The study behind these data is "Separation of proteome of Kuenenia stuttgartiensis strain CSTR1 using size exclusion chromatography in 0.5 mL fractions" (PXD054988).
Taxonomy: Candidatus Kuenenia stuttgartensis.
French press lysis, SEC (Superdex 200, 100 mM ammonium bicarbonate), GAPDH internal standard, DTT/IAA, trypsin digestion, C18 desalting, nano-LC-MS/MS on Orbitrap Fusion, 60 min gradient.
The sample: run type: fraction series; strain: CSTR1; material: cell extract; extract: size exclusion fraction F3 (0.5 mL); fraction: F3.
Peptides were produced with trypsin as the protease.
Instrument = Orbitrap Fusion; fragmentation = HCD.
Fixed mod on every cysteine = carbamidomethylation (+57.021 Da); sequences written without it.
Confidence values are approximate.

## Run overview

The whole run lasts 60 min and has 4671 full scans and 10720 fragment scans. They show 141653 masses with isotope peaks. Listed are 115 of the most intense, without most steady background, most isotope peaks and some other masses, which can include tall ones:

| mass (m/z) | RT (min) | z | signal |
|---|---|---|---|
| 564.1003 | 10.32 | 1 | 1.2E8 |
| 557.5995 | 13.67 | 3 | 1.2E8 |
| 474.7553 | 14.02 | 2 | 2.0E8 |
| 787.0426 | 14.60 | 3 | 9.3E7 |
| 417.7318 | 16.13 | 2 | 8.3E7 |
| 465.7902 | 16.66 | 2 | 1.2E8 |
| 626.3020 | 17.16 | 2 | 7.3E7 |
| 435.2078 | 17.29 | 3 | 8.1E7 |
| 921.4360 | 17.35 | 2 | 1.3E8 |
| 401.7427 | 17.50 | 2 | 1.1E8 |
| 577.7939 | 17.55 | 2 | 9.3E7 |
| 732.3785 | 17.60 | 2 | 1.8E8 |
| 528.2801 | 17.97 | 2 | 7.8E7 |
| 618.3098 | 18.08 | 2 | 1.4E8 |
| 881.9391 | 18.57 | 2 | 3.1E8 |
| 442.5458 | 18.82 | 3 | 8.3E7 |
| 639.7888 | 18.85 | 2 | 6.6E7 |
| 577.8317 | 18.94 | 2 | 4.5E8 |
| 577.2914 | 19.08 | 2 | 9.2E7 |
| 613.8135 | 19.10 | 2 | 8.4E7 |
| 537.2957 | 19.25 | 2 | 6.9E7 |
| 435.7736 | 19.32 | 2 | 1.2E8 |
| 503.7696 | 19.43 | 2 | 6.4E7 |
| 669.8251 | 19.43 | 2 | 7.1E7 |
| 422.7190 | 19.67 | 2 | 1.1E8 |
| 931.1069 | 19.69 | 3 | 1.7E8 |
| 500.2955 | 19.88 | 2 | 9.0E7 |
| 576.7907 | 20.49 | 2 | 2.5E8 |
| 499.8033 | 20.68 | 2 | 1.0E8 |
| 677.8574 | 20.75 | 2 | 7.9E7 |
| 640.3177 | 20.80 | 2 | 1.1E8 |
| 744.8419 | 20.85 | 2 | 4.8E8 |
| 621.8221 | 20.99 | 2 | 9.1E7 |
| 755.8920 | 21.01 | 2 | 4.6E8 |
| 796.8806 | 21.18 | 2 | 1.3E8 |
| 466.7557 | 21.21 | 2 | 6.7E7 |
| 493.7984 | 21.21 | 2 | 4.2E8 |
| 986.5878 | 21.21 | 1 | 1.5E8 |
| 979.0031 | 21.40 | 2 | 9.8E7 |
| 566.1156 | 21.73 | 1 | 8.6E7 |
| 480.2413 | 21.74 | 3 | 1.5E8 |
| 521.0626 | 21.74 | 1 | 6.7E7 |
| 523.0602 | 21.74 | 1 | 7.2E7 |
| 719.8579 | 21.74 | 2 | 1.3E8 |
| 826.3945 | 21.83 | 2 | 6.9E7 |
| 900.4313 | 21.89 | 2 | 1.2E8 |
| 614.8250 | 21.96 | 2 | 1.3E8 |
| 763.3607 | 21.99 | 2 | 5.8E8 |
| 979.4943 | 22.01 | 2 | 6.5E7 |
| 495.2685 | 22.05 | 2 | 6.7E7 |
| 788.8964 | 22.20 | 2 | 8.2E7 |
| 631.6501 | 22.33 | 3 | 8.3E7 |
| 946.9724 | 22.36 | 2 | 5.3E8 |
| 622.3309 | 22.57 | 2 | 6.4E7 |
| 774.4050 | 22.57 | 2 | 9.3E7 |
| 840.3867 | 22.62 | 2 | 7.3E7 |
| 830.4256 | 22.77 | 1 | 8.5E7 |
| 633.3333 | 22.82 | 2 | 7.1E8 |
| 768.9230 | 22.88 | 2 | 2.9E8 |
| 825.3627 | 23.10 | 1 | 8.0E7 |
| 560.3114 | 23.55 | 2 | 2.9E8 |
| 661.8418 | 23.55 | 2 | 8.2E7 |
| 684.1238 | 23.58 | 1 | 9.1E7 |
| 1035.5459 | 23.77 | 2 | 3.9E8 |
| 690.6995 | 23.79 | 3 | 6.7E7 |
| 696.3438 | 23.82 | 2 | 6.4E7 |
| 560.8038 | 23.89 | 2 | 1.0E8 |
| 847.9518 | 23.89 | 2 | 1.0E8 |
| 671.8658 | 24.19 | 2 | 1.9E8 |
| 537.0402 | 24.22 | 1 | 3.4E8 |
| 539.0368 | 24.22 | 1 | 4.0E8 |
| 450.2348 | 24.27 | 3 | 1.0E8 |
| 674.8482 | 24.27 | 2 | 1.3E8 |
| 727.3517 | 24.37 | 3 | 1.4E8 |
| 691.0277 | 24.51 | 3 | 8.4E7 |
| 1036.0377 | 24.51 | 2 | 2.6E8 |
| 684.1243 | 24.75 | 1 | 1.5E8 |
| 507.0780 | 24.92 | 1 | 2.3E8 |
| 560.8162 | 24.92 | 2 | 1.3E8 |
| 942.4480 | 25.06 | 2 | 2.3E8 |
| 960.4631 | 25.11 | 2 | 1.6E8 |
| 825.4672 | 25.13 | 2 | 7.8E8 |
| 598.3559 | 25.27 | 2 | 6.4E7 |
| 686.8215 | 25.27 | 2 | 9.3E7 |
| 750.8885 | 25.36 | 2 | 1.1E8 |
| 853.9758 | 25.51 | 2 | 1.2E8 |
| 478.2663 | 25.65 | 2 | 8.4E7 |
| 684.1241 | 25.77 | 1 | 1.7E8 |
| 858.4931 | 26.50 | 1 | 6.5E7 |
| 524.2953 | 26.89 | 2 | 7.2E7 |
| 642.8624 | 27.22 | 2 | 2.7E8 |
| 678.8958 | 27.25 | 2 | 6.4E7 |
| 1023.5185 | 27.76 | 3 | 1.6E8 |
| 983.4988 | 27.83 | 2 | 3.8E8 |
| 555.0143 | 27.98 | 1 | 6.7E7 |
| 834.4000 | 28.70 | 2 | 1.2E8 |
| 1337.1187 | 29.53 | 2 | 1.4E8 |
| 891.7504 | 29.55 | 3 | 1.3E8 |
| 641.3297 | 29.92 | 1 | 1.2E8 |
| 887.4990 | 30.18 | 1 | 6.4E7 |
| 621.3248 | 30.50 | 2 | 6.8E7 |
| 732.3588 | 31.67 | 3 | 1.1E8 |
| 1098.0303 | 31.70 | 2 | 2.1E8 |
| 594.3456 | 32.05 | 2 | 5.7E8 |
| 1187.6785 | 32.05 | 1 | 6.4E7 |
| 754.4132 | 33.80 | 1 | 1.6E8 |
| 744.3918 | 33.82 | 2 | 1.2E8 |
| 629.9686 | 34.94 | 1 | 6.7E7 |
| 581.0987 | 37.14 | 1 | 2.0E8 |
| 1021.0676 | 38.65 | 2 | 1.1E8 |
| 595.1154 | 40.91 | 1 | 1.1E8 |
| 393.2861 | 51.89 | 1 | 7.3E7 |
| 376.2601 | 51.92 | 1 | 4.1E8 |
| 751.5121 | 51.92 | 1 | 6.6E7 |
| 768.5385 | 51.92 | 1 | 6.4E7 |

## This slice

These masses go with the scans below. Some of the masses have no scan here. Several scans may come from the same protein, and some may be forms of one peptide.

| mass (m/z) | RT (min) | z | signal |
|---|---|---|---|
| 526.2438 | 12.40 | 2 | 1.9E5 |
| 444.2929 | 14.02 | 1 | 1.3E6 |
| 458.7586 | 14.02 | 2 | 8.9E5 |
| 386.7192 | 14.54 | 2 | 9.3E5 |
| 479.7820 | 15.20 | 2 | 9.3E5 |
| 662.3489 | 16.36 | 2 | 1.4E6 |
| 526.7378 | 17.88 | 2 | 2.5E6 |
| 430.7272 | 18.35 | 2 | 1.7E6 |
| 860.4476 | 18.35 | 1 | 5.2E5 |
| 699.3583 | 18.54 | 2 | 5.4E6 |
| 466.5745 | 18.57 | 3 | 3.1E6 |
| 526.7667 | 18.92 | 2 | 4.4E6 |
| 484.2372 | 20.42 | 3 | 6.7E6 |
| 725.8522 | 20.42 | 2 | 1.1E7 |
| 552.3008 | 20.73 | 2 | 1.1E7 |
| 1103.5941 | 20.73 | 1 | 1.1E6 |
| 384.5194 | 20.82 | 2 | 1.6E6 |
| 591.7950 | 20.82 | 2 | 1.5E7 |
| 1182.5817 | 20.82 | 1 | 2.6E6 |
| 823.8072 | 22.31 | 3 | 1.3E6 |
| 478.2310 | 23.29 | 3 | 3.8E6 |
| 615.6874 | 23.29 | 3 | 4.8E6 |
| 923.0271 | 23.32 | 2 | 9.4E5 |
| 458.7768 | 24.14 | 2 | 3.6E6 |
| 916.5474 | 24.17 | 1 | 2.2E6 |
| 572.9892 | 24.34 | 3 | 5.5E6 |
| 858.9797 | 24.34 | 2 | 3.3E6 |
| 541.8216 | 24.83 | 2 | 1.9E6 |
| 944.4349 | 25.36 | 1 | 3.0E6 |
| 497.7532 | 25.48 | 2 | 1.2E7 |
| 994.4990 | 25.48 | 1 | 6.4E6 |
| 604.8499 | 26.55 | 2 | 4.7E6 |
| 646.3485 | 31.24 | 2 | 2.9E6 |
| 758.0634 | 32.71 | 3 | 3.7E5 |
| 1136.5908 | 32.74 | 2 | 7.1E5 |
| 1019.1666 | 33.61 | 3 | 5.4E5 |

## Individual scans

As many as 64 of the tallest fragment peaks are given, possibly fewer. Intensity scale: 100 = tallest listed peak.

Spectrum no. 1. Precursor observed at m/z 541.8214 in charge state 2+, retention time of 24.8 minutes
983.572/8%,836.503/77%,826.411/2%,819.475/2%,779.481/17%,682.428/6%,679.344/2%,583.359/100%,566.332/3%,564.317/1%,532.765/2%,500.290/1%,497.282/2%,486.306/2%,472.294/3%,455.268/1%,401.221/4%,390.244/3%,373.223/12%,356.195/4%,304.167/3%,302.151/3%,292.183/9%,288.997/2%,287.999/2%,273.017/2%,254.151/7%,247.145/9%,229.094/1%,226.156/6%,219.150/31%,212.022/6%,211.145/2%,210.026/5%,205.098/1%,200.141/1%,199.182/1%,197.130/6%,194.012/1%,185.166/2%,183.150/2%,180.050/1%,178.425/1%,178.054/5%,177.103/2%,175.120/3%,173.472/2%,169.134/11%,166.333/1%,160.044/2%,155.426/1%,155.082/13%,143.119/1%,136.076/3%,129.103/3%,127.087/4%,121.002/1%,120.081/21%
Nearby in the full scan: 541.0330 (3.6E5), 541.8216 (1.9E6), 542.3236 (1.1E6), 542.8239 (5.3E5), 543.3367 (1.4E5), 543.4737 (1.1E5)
Interpretation: VFGPVPLPTR
Chance of being right: 0.99
Source protein: Small ribosomal subunit protein uS10 (rpsJ, Q1Q139, Kuenenia stuttgartiensis)
Assignments: 583.359: y5; 836.503: y8; 219.150: a2; 120.081: F immonium; 779.481: y7; 155.082: int(GP); 373.223: y3; 169.134: int(PV-CO); 292.183: y5++; 247.145: b2; 983.572: y9; 254.151: int(GPV); 197.130: int(PV); 682.428: y6; 127.087: int(GP-CO); 356.195: y3-NH3; 401.221: b4; 304.167: b3; 472.294: a5; 175.120: y1; 566.332: y5-NH3; 302.151: int(FGP); 390.244: y7++; 211.145: int(PL); 177.103: int(FG-CO); 486.306: y4; 183.150: int(PL-CO); 819.475: y8-NH3; 500.290: b5; 205.098: int(FG)

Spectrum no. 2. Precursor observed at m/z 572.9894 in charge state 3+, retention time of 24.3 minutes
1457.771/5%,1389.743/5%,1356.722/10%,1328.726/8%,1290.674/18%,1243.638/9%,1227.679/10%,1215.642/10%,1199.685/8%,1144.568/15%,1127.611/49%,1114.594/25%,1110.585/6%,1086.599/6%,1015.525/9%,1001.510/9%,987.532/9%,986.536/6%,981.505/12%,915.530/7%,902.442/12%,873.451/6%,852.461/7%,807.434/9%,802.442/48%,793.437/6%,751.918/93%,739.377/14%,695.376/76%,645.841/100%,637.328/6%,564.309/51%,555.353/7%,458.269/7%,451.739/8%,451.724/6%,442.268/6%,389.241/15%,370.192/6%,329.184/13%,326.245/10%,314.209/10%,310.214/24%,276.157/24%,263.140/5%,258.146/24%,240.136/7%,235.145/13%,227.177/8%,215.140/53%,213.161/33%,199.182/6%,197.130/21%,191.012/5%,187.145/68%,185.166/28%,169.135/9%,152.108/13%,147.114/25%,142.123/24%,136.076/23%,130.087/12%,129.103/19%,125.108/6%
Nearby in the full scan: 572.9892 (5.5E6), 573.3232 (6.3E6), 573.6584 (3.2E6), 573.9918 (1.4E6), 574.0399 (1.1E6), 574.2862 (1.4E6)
Interpretation: LTLVYPDREIQIEK
Chance of being right: 0.99
Source protein: DUF4340 domain-containing protein (KsCSTR_20450, Q1Q2S8, Kuenenia stuttgartiensis)
Assignments: 645.841: y10++; 751.918: y12++; 695.376: y11++; 187.145: a2; 215.140: b2; 564.309: y9++; 1127.611: y9; 802.442: b7; 213.161: int(LV); 185.166: int(LV-CO); 147.114: y1; 258.146: y2-H2O; 310.214: b3-H2O; 276.157: y2; 136.076: Y immonium; 197.130: b2-H2O; 129.103: y1-H2O; 1290.674: y10; 389.241: y3; 739.377: int(PDREIQ); 235.145: int(VY-CO); 130.087: y1-NH3; 314.209: int(TLV); 1328.726: b11; 915.530: y7; 458.269: y7++; 793.437: y13-H2O++; 1110.585: y9-NH3; 637.328: y10-NH3++; 1389.743: y11; 263.140: int(VY)

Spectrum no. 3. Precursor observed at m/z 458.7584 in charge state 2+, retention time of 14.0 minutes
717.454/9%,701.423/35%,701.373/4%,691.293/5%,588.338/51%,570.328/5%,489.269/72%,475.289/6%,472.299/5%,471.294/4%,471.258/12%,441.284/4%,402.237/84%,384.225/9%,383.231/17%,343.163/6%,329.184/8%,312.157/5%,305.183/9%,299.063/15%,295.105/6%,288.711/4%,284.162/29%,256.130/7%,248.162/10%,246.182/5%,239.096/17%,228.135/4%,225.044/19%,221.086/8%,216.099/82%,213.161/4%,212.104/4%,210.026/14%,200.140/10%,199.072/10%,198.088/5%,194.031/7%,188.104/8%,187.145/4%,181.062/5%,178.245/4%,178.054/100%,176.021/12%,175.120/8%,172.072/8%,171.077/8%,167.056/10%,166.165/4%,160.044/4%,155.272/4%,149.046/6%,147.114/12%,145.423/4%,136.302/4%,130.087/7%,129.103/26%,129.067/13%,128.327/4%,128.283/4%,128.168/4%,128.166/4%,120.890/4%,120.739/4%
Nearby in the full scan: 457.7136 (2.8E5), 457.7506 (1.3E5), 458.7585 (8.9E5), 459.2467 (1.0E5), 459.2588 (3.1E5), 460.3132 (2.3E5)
Interpretation: TNIVSPGTK
Chance of being right: 0.99
Source protein: Transcription elongation factor GreA (greA, Q1PYP5, Kuenenia stuttgartiensis)
Assignments: 402.237: y4; 216.099: b2; 489.269: y5; 588.338: y6; 701.423: y7; 284.162: int(VSP); 129.103: y1-H2O; 147.114: y1; 471.258: y5-H2O; 200.140: int(NI-CO); 199.072: b2-NH3; 248.162: y2; 305.183: y3; 384.225: y4-H2O; 329.184: b3; 188.104: a2; 256.130: int(PGT); 130.087: y1-NH3; 343.163: int(SPGT); 312.157: b3-NH3; 198.088: b2-H2O; 570.328: y6-H2O; 213.161: int(IV); 228.135: int(NI)

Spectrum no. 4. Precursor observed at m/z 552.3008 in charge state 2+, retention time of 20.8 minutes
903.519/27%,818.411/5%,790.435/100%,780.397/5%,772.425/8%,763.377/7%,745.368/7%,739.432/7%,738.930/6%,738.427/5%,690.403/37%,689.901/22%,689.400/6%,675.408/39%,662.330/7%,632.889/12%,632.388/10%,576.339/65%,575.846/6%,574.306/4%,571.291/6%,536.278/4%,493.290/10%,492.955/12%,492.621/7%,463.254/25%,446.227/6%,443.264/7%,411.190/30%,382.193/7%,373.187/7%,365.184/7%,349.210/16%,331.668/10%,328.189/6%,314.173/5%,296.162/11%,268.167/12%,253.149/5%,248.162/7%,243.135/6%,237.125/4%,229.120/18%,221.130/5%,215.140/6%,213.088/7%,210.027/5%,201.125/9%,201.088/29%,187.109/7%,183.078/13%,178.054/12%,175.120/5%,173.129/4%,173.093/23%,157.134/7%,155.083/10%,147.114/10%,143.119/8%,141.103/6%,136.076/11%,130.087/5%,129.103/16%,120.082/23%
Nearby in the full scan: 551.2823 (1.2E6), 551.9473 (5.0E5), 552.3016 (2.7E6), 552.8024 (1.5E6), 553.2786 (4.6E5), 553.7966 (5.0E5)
Interpretation: EAIDVLNTTK
Chance of being right: 0.99
Source protein: DUF4340 domain-containing protein (KsCSTR_20450, Q1Q2S8, Kuenenia stuttgartiensis)
Assignments: 790.435: y7; 576.339: y5; 675.408: y6; 411.190: b4-H2O; 201.088: b2; 903.519: y8; 463.254: y4; 173.093: a2; 229.120: int(ID); 129.103: y1-H2O; 349.210: y3; 183.078: b2-H2O; 296.162: b3-H2O; 147.114: y1; 201.125: int(ID-CO); 772.425: y7-H2O; 248.162: y2; 446.227: y4-NH3; 328.189: int(IDV); 130.087: y1-NH3; 314.173: b3

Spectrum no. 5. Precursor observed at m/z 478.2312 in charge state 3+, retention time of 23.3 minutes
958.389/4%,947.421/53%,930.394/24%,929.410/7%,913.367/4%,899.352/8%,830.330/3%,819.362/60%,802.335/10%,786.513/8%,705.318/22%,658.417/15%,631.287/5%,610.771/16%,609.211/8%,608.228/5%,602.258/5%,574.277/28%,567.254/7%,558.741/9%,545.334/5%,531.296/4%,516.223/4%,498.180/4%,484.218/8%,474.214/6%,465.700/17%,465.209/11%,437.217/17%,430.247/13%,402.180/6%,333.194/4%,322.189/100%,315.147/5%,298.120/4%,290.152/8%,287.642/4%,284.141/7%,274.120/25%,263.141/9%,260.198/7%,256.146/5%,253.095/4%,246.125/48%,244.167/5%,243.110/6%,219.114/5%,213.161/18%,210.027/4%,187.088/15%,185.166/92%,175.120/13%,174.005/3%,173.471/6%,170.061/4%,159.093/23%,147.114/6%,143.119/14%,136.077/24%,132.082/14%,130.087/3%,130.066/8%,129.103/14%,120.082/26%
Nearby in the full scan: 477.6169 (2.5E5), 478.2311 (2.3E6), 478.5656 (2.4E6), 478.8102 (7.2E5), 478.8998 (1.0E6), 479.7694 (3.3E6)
Interpretation: not identified

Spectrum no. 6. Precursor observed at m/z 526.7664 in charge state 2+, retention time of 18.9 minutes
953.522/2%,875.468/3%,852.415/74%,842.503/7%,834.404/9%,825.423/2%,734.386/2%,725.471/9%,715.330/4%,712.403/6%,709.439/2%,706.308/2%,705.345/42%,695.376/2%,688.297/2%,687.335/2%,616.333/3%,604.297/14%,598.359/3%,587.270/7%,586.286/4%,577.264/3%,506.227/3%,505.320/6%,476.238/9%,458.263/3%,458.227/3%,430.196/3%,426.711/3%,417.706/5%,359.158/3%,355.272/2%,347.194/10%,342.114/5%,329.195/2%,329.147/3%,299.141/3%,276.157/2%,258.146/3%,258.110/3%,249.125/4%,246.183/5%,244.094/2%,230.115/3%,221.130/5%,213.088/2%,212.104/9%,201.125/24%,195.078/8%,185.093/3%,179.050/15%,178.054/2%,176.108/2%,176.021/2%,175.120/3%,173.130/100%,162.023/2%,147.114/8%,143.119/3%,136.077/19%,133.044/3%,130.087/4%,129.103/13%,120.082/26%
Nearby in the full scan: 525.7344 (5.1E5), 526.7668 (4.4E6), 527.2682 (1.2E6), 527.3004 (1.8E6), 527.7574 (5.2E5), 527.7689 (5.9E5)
Interpretation: SLFTQEAEK
Chance of being right: 0.99
Source protein: Transcription elongation factor GreA (greA, Q1PYP5, Kuenenia stuttgartiensis)
Assignments: 173.130: a2; 852.415: y7; 705.345: y6; 120.082: F immonium; 201.125: b2; 604.297: y5; 129.103: y1-H2O; 347.194: y3; 212.104: int(TQ-H2O); 834.404: y7-H2O; 476.238: y4; 147.114: y1; 587.270: y5-NH3; 221.130: int(FT-CO); 417.706: y7-H2O++; 249.125: int(FT); 130.087: y1-NH3; 586.286: y5-H2O; 506.227: int(FTQE); 426.711: y7++; 430.196: int(TQEA); 359.158: int(TQE); 458.227: y4-H2O; 230.115: int(TQ); 258.110: int(QE); 258.146: y2-H2O; 329.147: int(QEA); 276.157: y2; 687.335: y6-H2O

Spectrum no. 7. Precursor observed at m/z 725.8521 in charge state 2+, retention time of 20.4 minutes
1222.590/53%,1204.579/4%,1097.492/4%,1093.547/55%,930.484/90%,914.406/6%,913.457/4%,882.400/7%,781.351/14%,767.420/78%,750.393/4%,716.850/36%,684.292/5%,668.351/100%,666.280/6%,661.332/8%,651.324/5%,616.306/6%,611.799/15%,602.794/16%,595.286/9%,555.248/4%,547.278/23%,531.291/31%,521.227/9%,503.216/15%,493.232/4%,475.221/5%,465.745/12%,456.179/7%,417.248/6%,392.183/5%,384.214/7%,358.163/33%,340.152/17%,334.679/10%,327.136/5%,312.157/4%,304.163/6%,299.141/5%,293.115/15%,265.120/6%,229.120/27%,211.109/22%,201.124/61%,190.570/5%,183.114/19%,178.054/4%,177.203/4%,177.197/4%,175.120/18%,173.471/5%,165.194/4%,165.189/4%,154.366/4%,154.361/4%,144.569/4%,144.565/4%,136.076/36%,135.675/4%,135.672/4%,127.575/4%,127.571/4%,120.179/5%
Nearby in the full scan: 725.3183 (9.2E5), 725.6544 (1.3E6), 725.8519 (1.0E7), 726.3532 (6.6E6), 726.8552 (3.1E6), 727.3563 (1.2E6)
Interpretation: EVEYYVHNLER
Chance of being right: 0.99
Source protein: DUF4340 domain-containing protein (KsCSTR_20450, Q1Q2S8, Kuenenia stuttgartiensis)
Assignments: 668.351: y5; 930.484: y7; 767.420: y6; 201.124: a2; 1093.547: y8; 1222.590: y9; 136.076: Y immonium; 716.850: p-H2O++; 358.163: b3; 531.291: y4; 229.120: b2; 547.278: y8++; 211.109: b2-H2O; 175.120: y1; 340.152: b3-H2O; 602.794: y9-H2O++; 611.799: y9++; 293.115: int(EY); 503.216: b4-H2O; 465.745: y7++; 334.679: y5++; 521.227: b4; 661.332: y10++; 384.214: y6++; 456.179: int(EYY); 417.248: y3; 666.280: b5-H2O; 304.163: y2; 265.120: int(EY-CO); 327.136: int(YY); 299.141: int(YY-CO); 651.324: y5-NH3; 392.183: int(VEY); 684.292: b5; 555.248: int(VEYY); 1204.579: y9-H2O; 913.457: y7-NH3; 750.393: y6-NH3; 493.232: a4
Likely co-fragmented peptide: IGAYHDGEAYGGTTGESGEFR/3 at m/z 725.32, with 595.286: y5; 781.351: y7; 882.400: y8; 914.406: b9; 1097.492: y11

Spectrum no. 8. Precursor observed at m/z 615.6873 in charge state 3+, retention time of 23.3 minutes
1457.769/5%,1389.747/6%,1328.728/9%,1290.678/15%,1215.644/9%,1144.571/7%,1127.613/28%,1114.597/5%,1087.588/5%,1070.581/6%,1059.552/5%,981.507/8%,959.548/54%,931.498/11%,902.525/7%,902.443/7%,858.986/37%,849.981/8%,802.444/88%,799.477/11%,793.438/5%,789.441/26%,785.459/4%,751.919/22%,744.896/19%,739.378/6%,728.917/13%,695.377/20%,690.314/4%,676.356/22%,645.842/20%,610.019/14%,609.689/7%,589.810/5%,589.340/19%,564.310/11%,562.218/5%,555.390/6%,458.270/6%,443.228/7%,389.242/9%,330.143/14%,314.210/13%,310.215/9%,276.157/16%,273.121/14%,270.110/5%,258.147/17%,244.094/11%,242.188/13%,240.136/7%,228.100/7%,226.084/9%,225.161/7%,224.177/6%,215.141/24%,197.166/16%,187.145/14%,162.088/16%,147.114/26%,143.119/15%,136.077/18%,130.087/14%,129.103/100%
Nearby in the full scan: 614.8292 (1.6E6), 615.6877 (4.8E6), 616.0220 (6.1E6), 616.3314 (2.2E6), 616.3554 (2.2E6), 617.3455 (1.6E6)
Against scan 2, this peptide measures about 128.09 Da heavier. The peaks in common include scan 2's y7++, y9, y9++, y10, y10++, y11, y11++ and y12++.
Interpretation: KLTLVYPDREIQIEK
Chance of being right: 0.99
Source protein: DUF4340 domain-containing protein (KsCSTR_20450, Q1Q2S8, Kuenenia stuttgartiensis)
Assignments: 129.103: y1-H2O; 802.444: y13++; 858.986: y14++; 1127.613: y9; 147.114: y1; 215.141: int(LT); 751.919: y12++; 645.842: y10++; 695.377: y11++; 136.077: Y immonium; 258.147: y2-H2O; 276.157: y2; 1290.678: y10; 130.087: y1-NH3; 187.145: int(LT-CO); 610.019: p-NH3+++; 728.917: b12++; 314.210: int(TLV); 242.188: b2; 564.310: y9++; 389.242: y3; 849.981: b14++; 609.689: p-H2O+++; 225.161: b2-NH3; 224.177: b2-H2O; 555.390: b5; 739.378: int(PDREIQ); 458.270: y7++; 1389.747: y11; 793.438: y13-H2O++; 785.459: b13++

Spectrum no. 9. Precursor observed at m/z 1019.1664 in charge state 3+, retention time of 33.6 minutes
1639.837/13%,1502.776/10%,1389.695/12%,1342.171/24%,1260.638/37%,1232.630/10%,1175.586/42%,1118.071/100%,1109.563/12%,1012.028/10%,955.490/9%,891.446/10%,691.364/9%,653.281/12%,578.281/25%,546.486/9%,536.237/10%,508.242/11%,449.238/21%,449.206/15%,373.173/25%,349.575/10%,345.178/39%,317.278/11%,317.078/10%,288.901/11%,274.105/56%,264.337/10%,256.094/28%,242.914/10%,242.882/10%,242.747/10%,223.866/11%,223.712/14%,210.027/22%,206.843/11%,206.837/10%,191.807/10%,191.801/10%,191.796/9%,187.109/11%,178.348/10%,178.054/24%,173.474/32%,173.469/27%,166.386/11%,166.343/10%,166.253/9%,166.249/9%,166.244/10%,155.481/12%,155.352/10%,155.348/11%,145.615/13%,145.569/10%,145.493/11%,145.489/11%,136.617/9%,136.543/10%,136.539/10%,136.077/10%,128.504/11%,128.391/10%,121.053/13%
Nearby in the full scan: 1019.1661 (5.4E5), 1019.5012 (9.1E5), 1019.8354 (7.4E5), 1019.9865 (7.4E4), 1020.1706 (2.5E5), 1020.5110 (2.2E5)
Interpretation: ASDVYGIDPDIAAQHIQELQEAIESTGGK
Chance of being right: 0.99
Source protein: BatA (KsCSTR_24330, Q1Q3W9, Kuenenia stuttgartiensis)
Assignments: 1118.071: y21++; 274.105: b3; 1175.586: y22++; 345.178: y4-NH3; 1260.638: y24++; 256.094: b3-H2O; 578.281: y6; 373.173: b4; 1342.171: y25++; 449.238: y5; 449.206: int(YGID); 1639.837: y15; 1389.695: y13; 1109.563: y21-NH3++; 508.242: a5; 187.109: y2-NH3; 1012.028: y19++; 1502.776: y14; 136.077: Y immonium; 891.446: y9; 536.237: b5; 691.364: y7; 955.490: y18++

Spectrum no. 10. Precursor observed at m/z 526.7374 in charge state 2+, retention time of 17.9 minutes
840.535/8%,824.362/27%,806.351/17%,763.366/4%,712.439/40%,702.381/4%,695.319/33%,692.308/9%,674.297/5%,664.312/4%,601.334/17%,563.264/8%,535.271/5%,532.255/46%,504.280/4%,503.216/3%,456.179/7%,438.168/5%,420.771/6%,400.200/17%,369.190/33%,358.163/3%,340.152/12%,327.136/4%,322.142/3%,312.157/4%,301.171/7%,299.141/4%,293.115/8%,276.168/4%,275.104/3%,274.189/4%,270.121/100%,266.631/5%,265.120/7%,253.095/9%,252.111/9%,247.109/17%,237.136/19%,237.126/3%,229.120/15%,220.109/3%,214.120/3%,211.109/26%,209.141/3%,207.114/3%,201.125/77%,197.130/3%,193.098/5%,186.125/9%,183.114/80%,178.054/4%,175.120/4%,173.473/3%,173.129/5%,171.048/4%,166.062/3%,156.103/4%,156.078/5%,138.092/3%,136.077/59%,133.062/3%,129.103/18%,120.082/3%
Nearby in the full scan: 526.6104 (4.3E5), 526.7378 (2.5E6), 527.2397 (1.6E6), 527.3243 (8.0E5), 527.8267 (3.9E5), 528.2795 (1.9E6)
Compared with scan 7, the neutral mass is about 398.23 Da lighter. Shared peaks include that scan's b2 and b3. Shifted by that mass, divided by the ion's charge: that scan's y4 to 133.062 (y1 here), y5 to 270.121 (y2 here), y6 to 369.190 (y3 here), y7 to 532.255 (y4 here), y7++ to 266.631 (y4++ here).
Interpretation: EVEYYVHN
Chance of being right: 0.99
Source protein: DUF4340 domain-containing protein (KsCSTR_20450, Q1Q2S8, Kuenenia stuttgartiensis)
Assignments: 270.121: y2; 201.125: a2; 136.077: Y immonium; 532.255: y4; 695.319: y5; 369.190: y3; 824.362: y6; 211.109: b2-H2O; 237.136: int(VH); 806.351: y6-H2O; 400.200: int(YVH); 229.120: b2; 340.152: b3-H2O; 252.111: y2-H2O; 253.095: y2-NH3; 563.264: int(YYVH); 293.115: int(EY); 456.179: int(EYY); 265.120: int(EY-CO); 266.631: y4++; 438.168: int(EYY-H2O); 327.136: int(YY); 299.141: int(YY-CO); 275.104: int(EY-H2O); 133.062: y1; 209.141: int(VH-CO); 503.216: b4-H2O; 358.163: b3

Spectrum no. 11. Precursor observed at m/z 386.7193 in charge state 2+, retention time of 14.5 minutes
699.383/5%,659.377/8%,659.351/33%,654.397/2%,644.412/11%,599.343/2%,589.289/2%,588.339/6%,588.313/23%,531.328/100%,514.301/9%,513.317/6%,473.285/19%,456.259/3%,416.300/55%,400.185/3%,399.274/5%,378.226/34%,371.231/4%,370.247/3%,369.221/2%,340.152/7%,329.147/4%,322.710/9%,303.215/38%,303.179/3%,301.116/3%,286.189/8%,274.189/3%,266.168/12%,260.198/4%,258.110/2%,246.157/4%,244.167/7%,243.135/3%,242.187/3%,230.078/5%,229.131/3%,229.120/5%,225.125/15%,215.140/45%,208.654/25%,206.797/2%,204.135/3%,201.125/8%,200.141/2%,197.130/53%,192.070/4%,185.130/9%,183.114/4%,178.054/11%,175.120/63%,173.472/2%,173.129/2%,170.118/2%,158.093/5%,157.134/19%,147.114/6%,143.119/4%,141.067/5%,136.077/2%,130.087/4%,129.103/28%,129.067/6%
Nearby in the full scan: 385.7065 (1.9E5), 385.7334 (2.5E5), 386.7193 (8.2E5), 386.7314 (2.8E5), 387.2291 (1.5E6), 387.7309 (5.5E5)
Interpretation: IADAVQR
Chance of being right: 0.70
Source protein: glutamate formimidoyltransferase (FTCD, Q1PV64, Kuenenia stuttgartiensis), if the peptide is right
Assignments: 175.120: y1; 659.351: y6; 588.313: y5; 157.134: a2; 473.285: y4; 185.130: b2; 158.093: y1-NH3; 456.259: y4-NH3; 303.179: y2; 258.110: int(ADA)

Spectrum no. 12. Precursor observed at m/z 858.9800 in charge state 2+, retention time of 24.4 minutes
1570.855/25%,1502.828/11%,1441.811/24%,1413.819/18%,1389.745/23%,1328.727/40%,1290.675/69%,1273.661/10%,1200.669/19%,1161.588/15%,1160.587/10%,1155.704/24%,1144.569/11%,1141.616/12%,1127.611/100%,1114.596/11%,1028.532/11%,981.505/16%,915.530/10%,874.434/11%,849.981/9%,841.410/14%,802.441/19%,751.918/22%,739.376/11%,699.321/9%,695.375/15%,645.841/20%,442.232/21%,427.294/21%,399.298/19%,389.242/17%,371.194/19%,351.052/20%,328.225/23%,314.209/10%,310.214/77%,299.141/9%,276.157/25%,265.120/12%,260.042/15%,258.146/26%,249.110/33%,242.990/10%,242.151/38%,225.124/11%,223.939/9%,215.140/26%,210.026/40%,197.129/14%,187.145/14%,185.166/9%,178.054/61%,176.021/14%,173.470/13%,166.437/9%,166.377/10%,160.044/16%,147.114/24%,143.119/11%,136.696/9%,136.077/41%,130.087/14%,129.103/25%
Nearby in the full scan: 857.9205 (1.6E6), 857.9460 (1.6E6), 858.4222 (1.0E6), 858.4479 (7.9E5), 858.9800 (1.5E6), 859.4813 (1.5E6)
Same neutral mass as scan 2, at another charge and at about the same time. The peaks in common include that scan's y3, y7, y9, y10, y10++, y11, y11++ and y12++.
Interpretation: LTLVYPDREIQIEK
Chance of being right: 0.99
Source protein: DUF4340 domain-containing protein (KsCSTR_20450, Q1Q2S8, Kuenenia stuttgartiensis)
Assignments: 1127.611: y9; 310.214: b3-H2O; 1290.675: y10; 136.077: Y immonium; 1328.727: b11; 242.151: int(IQ); 258.146: y2-H2O; 215.140: b2; 129.103: y1-H2O; 276.157: y2; 1570.855: b13; 147.114: y1; 1441.811: b12; 1389.745: y11; 328.225: b3; 751.918: y12++; 427.294: b4; 645.841: y10++; 802.441: b7; 399.298: a4; 371.194: int(EIQ); 1200.669: b10; 1413.819: a12; 389.242: y3; 695.375: y11++; 197.129: b2-H2O; 130.087: y1-NH3; 187.145: a2; 1502.828: y12; 739.376: int(PDREIQ); 915.530: y7; 314.209: int(TLV); 849.981: p-H2O++

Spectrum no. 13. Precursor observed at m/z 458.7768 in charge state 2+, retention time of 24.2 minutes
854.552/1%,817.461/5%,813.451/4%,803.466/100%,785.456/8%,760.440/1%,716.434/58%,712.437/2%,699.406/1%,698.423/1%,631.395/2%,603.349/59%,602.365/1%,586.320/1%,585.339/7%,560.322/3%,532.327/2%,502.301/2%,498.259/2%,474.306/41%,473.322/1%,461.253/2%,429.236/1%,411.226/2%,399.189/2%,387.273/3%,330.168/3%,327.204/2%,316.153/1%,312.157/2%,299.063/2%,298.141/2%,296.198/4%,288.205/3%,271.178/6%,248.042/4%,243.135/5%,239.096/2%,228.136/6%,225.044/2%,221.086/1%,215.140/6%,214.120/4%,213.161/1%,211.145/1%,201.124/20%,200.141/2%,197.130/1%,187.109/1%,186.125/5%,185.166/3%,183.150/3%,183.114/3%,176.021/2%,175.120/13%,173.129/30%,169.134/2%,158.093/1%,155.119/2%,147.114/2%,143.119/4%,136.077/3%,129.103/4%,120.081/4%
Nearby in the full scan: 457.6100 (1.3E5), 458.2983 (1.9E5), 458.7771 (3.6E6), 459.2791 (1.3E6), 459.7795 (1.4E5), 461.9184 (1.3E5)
Interpretation: ISIESVIR
Chance of being right: 0.99
Source protein: Transcription elongation factor GreA (greA, Q1PYP5, Kuenenia stuttgartiensis)
Assignments: 803.466: y7; 603.349: y5; 716.434: y6; 474.306: y4; 173.129: a2; 201.124: b2; 175.120: y1; 785.456: y7-H2O; 585.339: y5-H2O; 271.178: y2-NH3; 215.140: int(IE-CO); 243.135: int(IE); 296.198: b3-H2O; 288.205: y2; 387.273: y3; 183.114: b2-H2O; 330.168: int(SIE); 185.166: int(VI-CO); 298.141: int(ESV-H2O); 312.157: int(SIE-H2O); 698.423: y6-H2O; 213.161: int(VI); 586.320: y5-NH3; 316.153: int(ESV); 699.406: y6-NH3; 158.093: y1-NH3; 429.236: int(IESV); 187.109: int(SV)

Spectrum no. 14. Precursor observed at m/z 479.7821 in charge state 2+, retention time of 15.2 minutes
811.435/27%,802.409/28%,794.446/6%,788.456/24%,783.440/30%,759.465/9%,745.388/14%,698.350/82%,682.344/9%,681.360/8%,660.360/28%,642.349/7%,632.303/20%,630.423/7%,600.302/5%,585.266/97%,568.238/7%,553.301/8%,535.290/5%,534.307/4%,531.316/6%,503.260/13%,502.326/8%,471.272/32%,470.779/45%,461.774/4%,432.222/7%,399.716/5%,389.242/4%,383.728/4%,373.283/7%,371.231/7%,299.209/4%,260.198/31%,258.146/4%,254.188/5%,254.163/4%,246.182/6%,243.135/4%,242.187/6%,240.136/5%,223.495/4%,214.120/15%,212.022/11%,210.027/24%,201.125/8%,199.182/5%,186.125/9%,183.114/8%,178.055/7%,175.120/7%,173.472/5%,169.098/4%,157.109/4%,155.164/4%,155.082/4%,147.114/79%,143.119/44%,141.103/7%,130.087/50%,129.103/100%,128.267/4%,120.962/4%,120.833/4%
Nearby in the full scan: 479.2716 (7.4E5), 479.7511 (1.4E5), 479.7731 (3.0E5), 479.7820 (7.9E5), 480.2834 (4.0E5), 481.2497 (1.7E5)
Interpretation: QAEKLELK
Chance of being right: 0.98
Source protein: Large ribosomal subunit protein bL33 (rpmG2, A0A2C9CI84, Kuenenia stuttgartiensis)
Assignments: 129.103: y1-H2O; 147.114: y1; 130.087: y1-NH3; 470.779: p-H2O++; 471.272: p-NH3++; 260.198: y2; 682.344: b6-NH3; 759.465: y6; 681.360: b6-H2O; 502.326: y4; 553.301: b5-NH3; 630.423: y5; 371.231: y3-H2O; 794.446: b7-H2O; 242.187: y2-H2O; 389.242: y3

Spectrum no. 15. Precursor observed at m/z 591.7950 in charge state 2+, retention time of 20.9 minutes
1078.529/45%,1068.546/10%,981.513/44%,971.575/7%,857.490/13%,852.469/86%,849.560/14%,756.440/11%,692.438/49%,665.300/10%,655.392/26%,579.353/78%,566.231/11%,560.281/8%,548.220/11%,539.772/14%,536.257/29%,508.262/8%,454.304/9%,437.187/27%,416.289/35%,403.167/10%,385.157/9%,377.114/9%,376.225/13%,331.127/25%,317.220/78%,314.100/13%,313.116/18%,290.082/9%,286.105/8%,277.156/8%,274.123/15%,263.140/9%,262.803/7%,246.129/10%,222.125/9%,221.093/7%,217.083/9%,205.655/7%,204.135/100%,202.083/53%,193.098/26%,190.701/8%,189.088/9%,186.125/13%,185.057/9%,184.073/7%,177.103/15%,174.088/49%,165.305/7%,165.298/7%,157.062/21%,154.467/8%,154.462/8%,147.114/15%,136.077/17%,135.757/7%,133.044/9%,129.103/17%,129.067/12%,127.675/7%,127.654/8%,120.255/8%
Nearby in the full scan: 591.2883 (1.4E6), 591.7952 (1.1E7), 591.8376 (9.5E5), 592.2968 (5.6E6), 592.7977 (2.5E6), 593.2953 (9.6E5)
Interpretation: NSECIYVIGK
Chance of being right: 0.99
Source protein: DUF4340 domain-containing protein (KsCSTR_20450, Q1Q2S8, Kuenenia stuttgartiensis)
Assignments: 204.135: y2; 852.469: y7; 579.353: y5; 317.220: y3; 202.083: b2; 174.088: a2; 692.438: y6; 981.513: y8; 416.289: y4; 536.257: int(CIYV); 437.187: int(CIY); 331.127: b3; 313.116: b3-H2O; 136.077: Y immonium; 129.103: y1-H2O; 274.123: int(CI); 147.114: y1; 314.100: b3-NH3; 186.125: y2-H2O; 376.225: int(IYV); 566.231: int(ECIY); 246.129: int(CI-CO); 403.167: int(ECI); 1068.546: y9; 185.057: b2-NH3; 133.044: C(cam) immonium; 189.088: int(SE-CO); 263.140: int(YV); 377.114: int(SEC); 290.082: int(EC); 217.083: int(SE); 385.157: int(ECI-H2O); 277.156: int(IY); 184.073: b2-H2O

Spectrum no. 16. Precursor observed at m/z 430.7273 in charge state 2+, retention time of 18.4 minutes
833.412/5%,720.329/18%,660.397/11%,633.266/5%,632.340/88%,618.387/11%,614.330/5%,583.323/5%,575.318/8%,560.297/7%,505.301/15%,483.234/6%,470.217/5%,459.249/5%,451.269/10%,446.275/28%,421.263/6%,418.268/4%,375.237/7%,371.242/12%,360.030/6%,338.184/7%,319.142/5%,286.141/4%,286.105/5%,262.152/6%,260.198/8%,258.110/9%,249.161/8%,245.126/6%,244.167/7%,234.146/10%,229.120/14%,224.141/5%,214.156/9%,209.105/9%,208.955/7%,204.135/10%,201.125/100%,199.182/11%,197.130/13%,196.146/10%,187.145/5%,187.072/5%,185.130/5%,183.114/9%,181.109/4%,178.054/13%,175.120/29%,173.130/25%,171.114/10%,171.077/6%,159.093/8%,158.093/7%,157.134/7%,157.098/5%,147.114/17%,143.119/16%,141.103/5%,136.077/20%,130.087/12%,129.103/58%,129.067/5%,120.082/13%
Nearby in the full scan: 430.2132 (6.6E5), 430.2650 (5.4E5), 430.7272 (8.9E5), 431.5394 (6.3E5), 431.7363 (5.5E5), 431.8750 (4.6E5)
Interpretation: DLGEAISR
Chance of being right: 0.95
Source protein: Transcription elongation factor GreA (greA, Q1PYP5, Kuenenia stuttgartiensis)
Assignments: 201.125: a2; 632.340: y6; 175.120: y1; 446.275: y4; 229.120: b2; 258.110: int(GEA); 575.318: y5; 375.237: y3; 158.093: y1-NH3; 245.126: y2-NH3; 262.152: y2; 614.330: y6-H2O; 286.141: b3

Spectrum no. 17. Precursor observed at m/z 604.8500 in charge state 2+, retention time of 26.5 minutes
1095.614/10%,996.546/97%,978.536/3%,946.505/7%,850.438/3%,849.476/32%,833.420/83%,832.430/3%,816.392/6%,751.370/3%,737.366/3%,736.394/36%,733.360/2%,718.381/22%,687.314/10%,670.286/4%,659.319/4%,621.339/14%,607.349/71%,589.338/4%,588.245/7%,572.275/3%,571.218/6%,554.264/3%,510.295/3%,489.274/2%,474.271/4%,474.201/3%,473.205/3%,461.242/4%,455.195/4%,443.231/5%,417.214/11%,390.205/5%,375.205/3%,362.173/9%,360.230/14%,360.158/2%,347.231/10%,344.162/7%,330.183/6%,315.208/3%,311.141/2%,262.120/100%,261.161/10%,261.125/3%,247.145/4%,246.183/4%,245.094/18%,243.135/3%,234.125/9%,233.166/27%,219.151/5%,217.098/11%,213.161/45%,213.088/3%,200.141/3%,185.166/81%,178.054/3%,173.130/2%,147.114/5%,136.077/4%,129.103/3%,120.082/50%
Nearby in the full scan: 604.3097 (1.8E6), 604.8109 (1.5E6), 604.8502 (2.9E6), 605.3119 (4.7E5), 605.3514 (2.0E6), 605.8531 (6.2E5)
Interpretation: IVFIEPYTVK
Chance of being right: 0.99
Source protein: Transcription elongation factor GreA (greA, Q1PYP5, Kuenenia stuttgartiensis)
Assignments: 996.546: y8; 185.166: a2; 607.349: y5; 120.082: F immonium; 213.161: b2; 736.394: y6; 849.476: y7; 233.166: int(FI-CO); 718.381: y6-H2O; 360.230: b3; 1095.614: y9; 261.161: int(FI); 347.231: y3; 362.173: int(PYT); 344.162: int(PYT-H2O); 147.114: y1; 219.151: int(VF-CO); 390.205: int(FIE); 589.338: y5-H2O; 247.145: int(VF); 461.242: int(PYTV); 136.077: Y immonium; 246.183: y2; 510.295: y4; 243.135: int(IE); 129.103: y1-H2O; 261.125: int(PY); 978.536: y8-H2O; 489.274: int(VFIE)

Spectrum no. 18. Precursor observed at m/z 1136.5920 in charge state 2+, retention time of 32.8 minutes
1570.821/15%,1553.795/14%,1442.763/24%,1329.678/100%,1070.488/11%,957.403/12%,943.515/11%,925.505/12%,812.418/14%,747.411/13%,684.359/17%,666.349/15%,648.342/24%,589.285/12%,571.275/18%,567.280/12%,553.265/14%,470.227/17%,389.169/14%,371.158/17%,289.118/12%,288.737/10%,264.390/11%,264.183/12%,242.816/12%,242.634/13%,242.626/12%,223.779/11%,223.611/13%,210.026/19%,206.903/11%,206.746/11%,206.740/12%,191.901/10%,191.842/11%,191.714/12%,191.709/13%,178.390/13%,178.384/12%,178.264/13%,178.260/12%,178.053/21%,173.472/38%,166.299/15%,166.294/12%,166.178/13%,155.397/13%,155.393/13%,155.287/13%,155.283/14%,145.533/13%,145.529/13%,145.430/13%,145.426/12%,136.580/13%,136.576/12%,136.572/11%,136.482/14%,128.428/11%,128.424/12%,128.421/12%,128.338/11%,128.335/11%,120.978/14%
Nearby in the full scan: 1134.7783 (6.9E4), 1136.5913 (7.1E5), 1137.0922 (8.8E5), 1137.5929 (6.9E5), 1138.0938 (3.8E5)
Interpretation: TGETVTIQLPENEIVCDIIK
Chance of being right: 0.90
Source protein: Transcription elongation factor GreA (greA, Q1PYP5, Kuenenia stuttgartiensis)
Assignments: 1329.678: y11; 1442.763: y12; 648.342: y5; 571.275: b6-H2O; 470.227: b5-H2O; 371.158: b4-H2O; 684.359: b7-H2O; 1570.821: y13; 812.418: b8-H2O; 389.169: b4; 1553.795: y13-NH3; 747.411: y6; 589.285: b6; 925.505: b9-H2O; 943.515: b9

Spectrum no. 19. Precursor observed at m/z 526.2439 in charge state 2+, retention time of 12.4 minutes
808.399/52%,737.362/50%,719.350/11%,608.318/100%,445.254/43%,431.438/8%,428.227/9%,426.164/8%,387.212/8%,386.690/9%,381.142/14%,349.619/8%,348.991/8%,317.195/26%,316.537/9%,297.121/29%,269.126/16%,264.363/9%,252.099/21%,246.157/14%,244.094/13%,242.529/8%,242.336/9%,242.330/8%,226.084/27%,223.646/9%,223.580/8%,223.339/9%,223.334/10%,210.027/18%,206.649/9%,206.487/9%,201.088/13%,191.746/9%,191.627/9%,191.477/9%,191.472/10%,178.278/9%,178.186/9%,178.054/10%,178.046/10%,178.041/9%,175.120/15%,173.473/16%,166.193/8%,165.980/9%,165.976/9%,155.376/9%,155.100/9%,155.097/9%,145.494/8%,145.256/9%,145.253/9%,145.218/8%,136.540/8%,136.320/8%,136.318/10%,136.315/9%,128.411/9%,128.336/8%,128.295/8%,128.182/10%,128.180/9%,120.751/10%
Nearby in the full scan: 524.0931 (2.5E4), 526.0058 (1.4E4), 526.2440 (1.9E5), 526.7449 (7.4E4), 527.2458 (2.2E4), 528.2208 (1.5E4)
Interpretation: ENAEYQAAR
Chance of being right: 0.99
Source protein: Transcription elongation factor GreA (greA, Q1PYP5, Kuenenia stuttgartiensis)
Assignments: 608.318: y5; 808.399: y7; 737.362: y6; 445.254: y4; 297.121: b3-H2O; 226.084: b2-H2O; 317.195: y3; 175.120: y1; 246.157: y2; 201.088: int(AE); 244.094: b2; 719.350: y6-H2O; 428.227: y4-NH3; 426.164: b4-H2O

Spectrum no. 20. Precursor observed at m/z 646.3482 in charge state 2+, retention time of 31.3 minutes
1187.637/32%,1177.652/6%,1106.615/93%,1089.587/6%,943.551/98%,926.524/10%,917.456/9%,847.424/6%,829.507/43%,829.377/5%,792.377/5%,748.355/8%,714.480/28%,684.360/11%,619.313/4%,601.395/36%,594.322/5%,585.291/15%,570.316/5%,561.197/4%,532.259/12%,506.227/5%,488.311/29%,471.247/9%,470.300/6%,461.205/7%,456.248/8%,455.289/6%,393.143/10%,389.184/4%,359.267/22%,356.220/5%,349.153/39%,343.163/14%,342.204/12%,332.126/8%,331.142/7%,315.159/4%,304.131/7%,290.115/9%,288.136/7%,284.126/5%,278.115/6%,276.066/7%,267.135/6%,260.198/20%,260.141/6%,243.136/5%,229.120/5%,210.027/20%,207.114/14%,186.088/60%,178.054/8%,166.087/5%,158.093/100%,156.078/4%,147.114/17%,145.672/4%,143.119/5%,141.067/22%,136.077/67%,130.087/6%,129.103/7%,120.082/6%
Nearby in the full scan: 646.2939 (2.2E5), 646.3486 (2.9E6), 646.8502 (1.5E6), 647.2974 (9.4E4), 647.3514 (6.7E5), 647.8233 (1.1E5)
Interpretation: NAYNDLLEVLK
Chance of being right: 0.99
Source protein: Transcription elongation factor GreA (greA, Q1PYP5, Kuenenia stuttgartiensis)
Assignments: 158.093: a2; 943.551: y8; 1106.615: y9; 136.077: Y immonium; 186.088: b2; 829.507: y7; 349.153: b3; 601.395: y5; 488.311: y4; 714.480: y6; 359.267: y3; 260.198: y2; 147.114: y1; 343.163: int(NDL); 342.204: int(DLL); 393.143: int(YND); 926.524: y8-NH3; 471.247: int(DLLE); 456.248: int(NDLL); 332.126: b3-NH3; 129.103: y1-H2O; 331.142: b3-H2O; 1177.652: y10; 278.115: int(YN); 130.087: y1-NH3; 470.300: y4-H2O; 1089.587: y9-NH3; 455.289: int(LLEV); 356.220: int(LLE); 229.120: int(DL); 243.136: int(LE); 506.227: int(YNDL); 561.197: b5-NH3

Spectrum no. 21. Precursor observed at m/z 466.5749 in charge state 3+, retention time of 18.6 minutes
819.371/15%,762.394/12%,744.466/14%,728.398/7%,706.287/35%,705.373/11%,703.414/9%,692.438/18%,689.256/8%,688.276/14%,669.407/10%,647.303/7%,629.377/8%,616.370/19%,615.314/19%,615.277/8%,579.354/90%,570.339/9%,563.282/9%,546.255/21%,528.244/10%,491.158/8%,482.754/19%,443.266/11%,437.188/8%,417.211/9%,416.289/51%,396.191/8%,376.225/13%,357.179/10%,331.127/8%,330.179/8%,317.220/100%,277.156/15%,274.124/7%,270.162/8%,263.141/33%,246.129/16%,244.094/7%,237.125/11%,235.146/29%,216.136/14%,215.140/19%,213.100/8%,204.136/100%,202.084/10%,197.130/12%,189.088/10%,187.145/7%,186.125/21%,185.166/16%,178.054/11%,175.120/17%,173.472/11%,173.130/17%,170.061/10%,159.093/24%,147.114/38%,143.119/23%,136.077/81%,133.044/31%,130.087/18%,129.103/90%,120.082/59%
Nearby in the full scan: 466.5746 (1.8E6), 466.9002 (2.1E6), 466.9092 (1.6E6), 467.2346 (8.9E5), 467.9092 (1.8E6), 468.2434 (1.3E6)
Relative to scan 15, the neutral mass is about 215.13 Da heavier. Recurring here: scan 15's y1, y2, y3, y4, y5 and y6. Moved by the same mass: that scan's b2 to 417.211 (b4 here), b3 to 546.255 (b5 here).
Interpretation: SKNSECIYVIGK
Chance of being right: 0.99
Source protein: DUF4340 domain-containing protein (KsCSTR_20450, Q1Q2S8, Kuenenia stuttgartiensis)
Assignments: 317.220: y3; 204.136: y2; 579.354: y5; 129.103: y1-H2O; 136.077: Y immonium; 416.289: y4; 147.114: y1; 706.287: b6; 263.141: int(YV); 133.044: C(cam) immonium; 235.146: int(YV-CO); 546.255: b5; 186.125: y2-H2O; 692.438: y6; 130.087: y1-NH3; 246.129: int(CI-CO); 277.156: int(IY); 819.371: b7; 216.136: b2; 688.276: b6-H2O; 376.225: int(IYV); 202.084: int(NS); 528.244: b5-H2O; 417.211: b4; 331.127: int(NSE); 437.188: int(CIY); 491.158: int(NSEC); 330.179: b3; 689.256: b6-NH3; 274.124: int(CI)

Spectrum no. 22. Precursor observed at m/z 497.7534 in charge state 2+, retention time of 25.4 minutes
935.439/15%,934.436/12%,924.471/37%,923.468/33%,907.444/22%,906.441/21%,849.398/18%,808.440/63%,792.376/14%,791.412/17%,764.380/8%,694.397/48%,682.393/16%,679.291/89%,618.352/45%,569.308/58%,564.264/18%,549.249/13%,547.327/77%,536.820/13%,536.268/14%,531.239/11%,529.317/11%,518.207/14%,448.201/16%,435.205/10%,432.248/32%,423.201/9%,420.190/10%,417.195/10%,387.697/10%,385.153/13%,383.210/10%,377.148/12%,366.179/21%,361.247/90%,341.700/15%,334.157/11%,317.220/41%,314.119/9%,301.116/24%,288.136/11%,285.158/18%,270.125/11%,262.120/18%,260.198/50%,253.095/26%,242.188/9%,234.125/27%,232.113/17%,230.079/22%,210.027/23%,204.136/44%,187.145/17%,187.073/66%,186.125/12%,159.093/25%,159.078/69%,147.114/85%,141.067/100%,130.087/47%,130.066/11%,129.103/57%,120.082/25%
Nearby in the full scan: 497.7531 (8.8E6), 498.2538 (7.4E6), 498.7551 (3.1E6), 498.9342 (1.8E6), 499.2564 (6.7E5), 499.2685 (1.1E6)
Interpretation: ADNFWTLK
Chance of being right: 0.99
Source protein: DUF4340 domain-containing protein (KsCSTR_20450, Q1Q2S8, Kuenenia stuttgartiensis)
Assignments: 361.247: y3; 147.114: y1; 547.327: y4; 159.078: a2; 187.073: b2; 808.440: y6; 129.103: y1-H2O; 260.198: y2; 694.397: y5; 130.087: y1-NH3; 924.471: y7 13C; 923.468: y7; 234.125: int(NF-CO); 120.082: F immonium; 159.093: W immonium; 301.116: b3; 907.444: y7-NH3 13C; 230.079: int(DN); 906.441: y7-NH3; 262.120: int(NF); 791.412: y6-NH3; 448.201: int(NFW); 549.249: int(NFWT); 377.148: int(DNF); 270.125: int(WT-H2O); 529.317: y4-H2O; 288.136: int(WT); 334.157: int(FW); 435.205: int(FWT); 417.195: int(FWT-H2O); 242.188: y2-H2O

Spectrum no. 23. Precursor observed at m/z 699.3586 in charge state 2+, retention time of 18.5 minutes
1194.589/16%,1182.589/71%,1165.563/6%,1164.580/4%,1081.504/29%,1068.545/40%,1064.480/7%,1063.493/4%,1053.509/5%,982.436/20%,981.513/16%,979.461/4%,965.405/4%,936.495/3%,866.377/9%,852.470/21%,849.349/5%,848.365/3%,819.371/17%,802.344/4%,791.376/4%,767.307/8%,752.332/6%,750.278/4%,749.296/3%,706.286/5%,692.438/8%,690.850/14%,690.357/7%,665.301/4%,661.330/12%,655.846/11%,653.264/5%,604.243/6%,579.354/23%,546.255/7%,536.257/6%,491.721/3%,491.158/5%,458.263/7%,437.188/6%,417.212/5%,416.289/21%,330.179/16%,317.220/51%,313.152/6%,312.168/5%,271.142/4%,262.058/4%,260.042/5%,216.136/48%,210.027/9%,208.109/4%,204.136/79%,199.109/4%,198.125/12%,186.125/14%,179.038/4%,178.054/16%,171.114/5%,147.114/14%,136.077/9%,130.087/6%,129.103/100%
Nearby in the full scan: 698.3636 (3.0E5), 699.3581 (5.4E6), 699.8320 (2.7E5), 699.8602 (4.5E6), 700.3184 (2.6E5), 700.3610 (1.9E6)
Same neutral mass as scan 21, in a different charge state and at about the same time. Recurring here: that scan's b6, b7, y1, y2, y3, y4, y5 and y6.
Interpretation: SKNSECIYVIGK
Chance of being right: 0.99
Source protein: DUF4340 domain-containing protein (KsCSTR_20450, Q1Q2S8, Kuenenia stuttgartiensis)
Assignments: 129.103: y1-H2O; 204.136: y2; 1182.589: y10; 317.220: y3; 216.136: b2; 1068.545: y9; 1081.504: b9; 579.354: y5; 852.470: y7; 416.289: y4; 982.436: b8; 819.371: b7; 330.179: b3; 1194.589: b10; 981.513: y8; 690.850: p-NH3++; 147.114: y1; 186.125: y2-H2O; 198.125: b2-H2O; 655.846: y11++; 136.077: Y immonium; 692.438: y6; 1064.480: b9-NH3; 546.255: b5; 690.357: p-H2O++; 130.087: y1-NH3; 1165.563: y10-NH3; 536.257: int(CIYV); 313.152: b3-NH3; 437.188: int(CIY); 171.114: int(IG); 312.168: b3-H2O; 706.286: b6; 1053.509: a9; 417.212: b4; 491.158: int(NSEC); 965.405: b8-NH3; 1063.493: b9-H2O; 791.376: a7; 199.109: b2-NH3; 802.344: b7-NH3; 1164.580: y10-H2O; 491.721: b8++

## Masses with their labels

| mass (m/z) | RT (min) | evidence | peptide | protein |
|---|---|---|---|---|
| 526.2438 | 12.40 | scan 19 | ENAEYQAAR | greA |
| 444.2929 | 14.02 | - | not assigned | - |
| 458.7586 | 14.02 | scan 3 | TNIVSPGTK | greA |
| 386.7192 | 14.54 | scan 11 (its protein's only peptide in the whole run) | IADAVQR (uncertain) | FTCD, if the peptide is right (rests on one peptide) |
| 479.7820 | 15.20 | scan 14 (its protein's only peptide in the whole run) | QAEKLELK | rpmG2 (rests on one peptide) |
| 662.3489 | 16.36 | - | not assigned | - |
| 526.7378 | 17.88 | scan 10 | EVEYYVHN | DUF4340 domain-containing protein (Q1Q2S8) |
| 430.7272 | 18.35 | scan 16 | DLGEAISR | greA |
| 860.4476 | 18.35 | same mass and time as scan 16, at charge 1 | DLGEAISR | greA |
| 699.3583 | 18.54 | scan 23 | SKNSECIYVIGK | DUF4340 domain-containing protein (Q1Q2S8) |
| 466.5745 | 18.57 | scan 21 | SKNSECIYVIGK | DUF4340 domain-containing protein (Q1Q2S8) |
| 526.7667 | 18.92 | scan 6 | SLFTQEAEK | greA |
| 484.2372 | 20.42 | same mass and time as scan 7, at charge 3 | EVEYYVHNLER | DUF4340 domain-containing protein (Q1Q2S8) |
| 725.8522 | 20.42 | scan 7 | EVEYYVHNLER | DUF4340 domain-containing protein (Q1Q2S8) |
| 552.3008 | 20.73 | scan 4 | EAIDVLNTTK | DUF4340 domain-containing protein (Q1Q2S8) |
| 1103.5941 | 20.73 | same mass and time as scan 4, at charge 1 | EAIDVLNTTK | DUF4340 domain-containing protein (Q1Q2S8) |
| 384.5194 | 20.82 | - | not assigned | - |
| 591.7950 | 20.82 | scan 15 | NSECIYVIGK | DUF4340 domain-containing protein (Q1Q2S8) |
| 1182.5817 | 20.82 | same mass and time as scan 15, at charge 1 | NSECIYVIGK | DUF4340 domain-containing protein (Q1Q2S8) |
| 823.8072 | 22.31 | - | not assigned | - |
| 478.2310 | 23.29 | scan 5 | not assigned | - |
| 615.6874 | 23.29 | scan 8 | KLTLVYPDREIQIEK | DUF4340 domain-containing protein (Q1Q2S8) |
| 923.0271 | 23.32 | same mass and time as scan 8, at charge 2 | KLTLVYPDREIQIEK | DUF4340 domain-containing protein (Q1Q2S8) |
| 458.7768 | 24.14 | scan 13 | ISIESVIR | greA |
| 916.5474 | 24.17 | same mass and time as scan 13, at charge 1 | ISIESVIR | greA |
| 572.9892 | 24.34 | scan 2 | LTLVYPDREIQIEK | DUF4340 domain-containing protein (Q1Q2S8) |
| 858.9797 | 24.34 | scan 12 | LTLVYPDREIQIEK | DUF4340 domain-containing protein (Q1Q2S8) |
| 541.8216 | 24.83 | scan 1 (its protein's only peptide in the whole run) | VFGPVPLPTR | rpsJ (rests on one peptide) |
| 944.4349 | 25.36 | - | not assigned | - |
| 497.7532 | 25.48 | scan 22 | ADNFWTLK | DUF4340 domain-containing protein (Q1Q2S8) |
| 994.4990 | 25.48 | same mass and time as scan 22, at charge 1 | ADNFWTLK | DUF4340 domain-containing protein (Q1Q2S8) |
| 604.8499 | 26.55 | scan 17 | IVFIEPYTVK | greA |
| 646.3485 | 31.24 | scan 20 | NAYNDLLEVLK | greA |
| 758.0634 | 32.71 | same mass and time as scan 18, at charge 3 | TGETVTIQLPENEIVCDIIK | greA |
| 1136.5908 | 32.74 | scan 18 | TGETVTIQLPENEIVCDIIK | greA |
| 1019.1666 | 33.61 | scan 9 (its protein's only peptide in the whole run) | ASDVYGIDPDIAAQHIQELQEAIESTGGK | BatA (Q1Q3W9) (rests on one peptide) |

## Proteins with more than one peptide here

- Scans 2, 4, 7, 8, 10, 12, 15, 21, 22 and 23: 8 peptides of DUF4340 domain-containing protein (KsCSTR_20450, Q1Q2S8, Kuenenia stuttgartiensis). These scans cover residues 644-666, 677-687, 739-750 and 774-783 of its 809 residues.
- Scans 3, 6, 13, 16, 17, 18, 19 and 20: 8 peptides of Transcription elongation factor GreA (greA, Q1PYP5, Kuenenia stuttgartiensis). These scans cover residues 78-88, 336-344, 560-567, 615-622, 627-635, 655-673 and 717-736 of its 741 residues.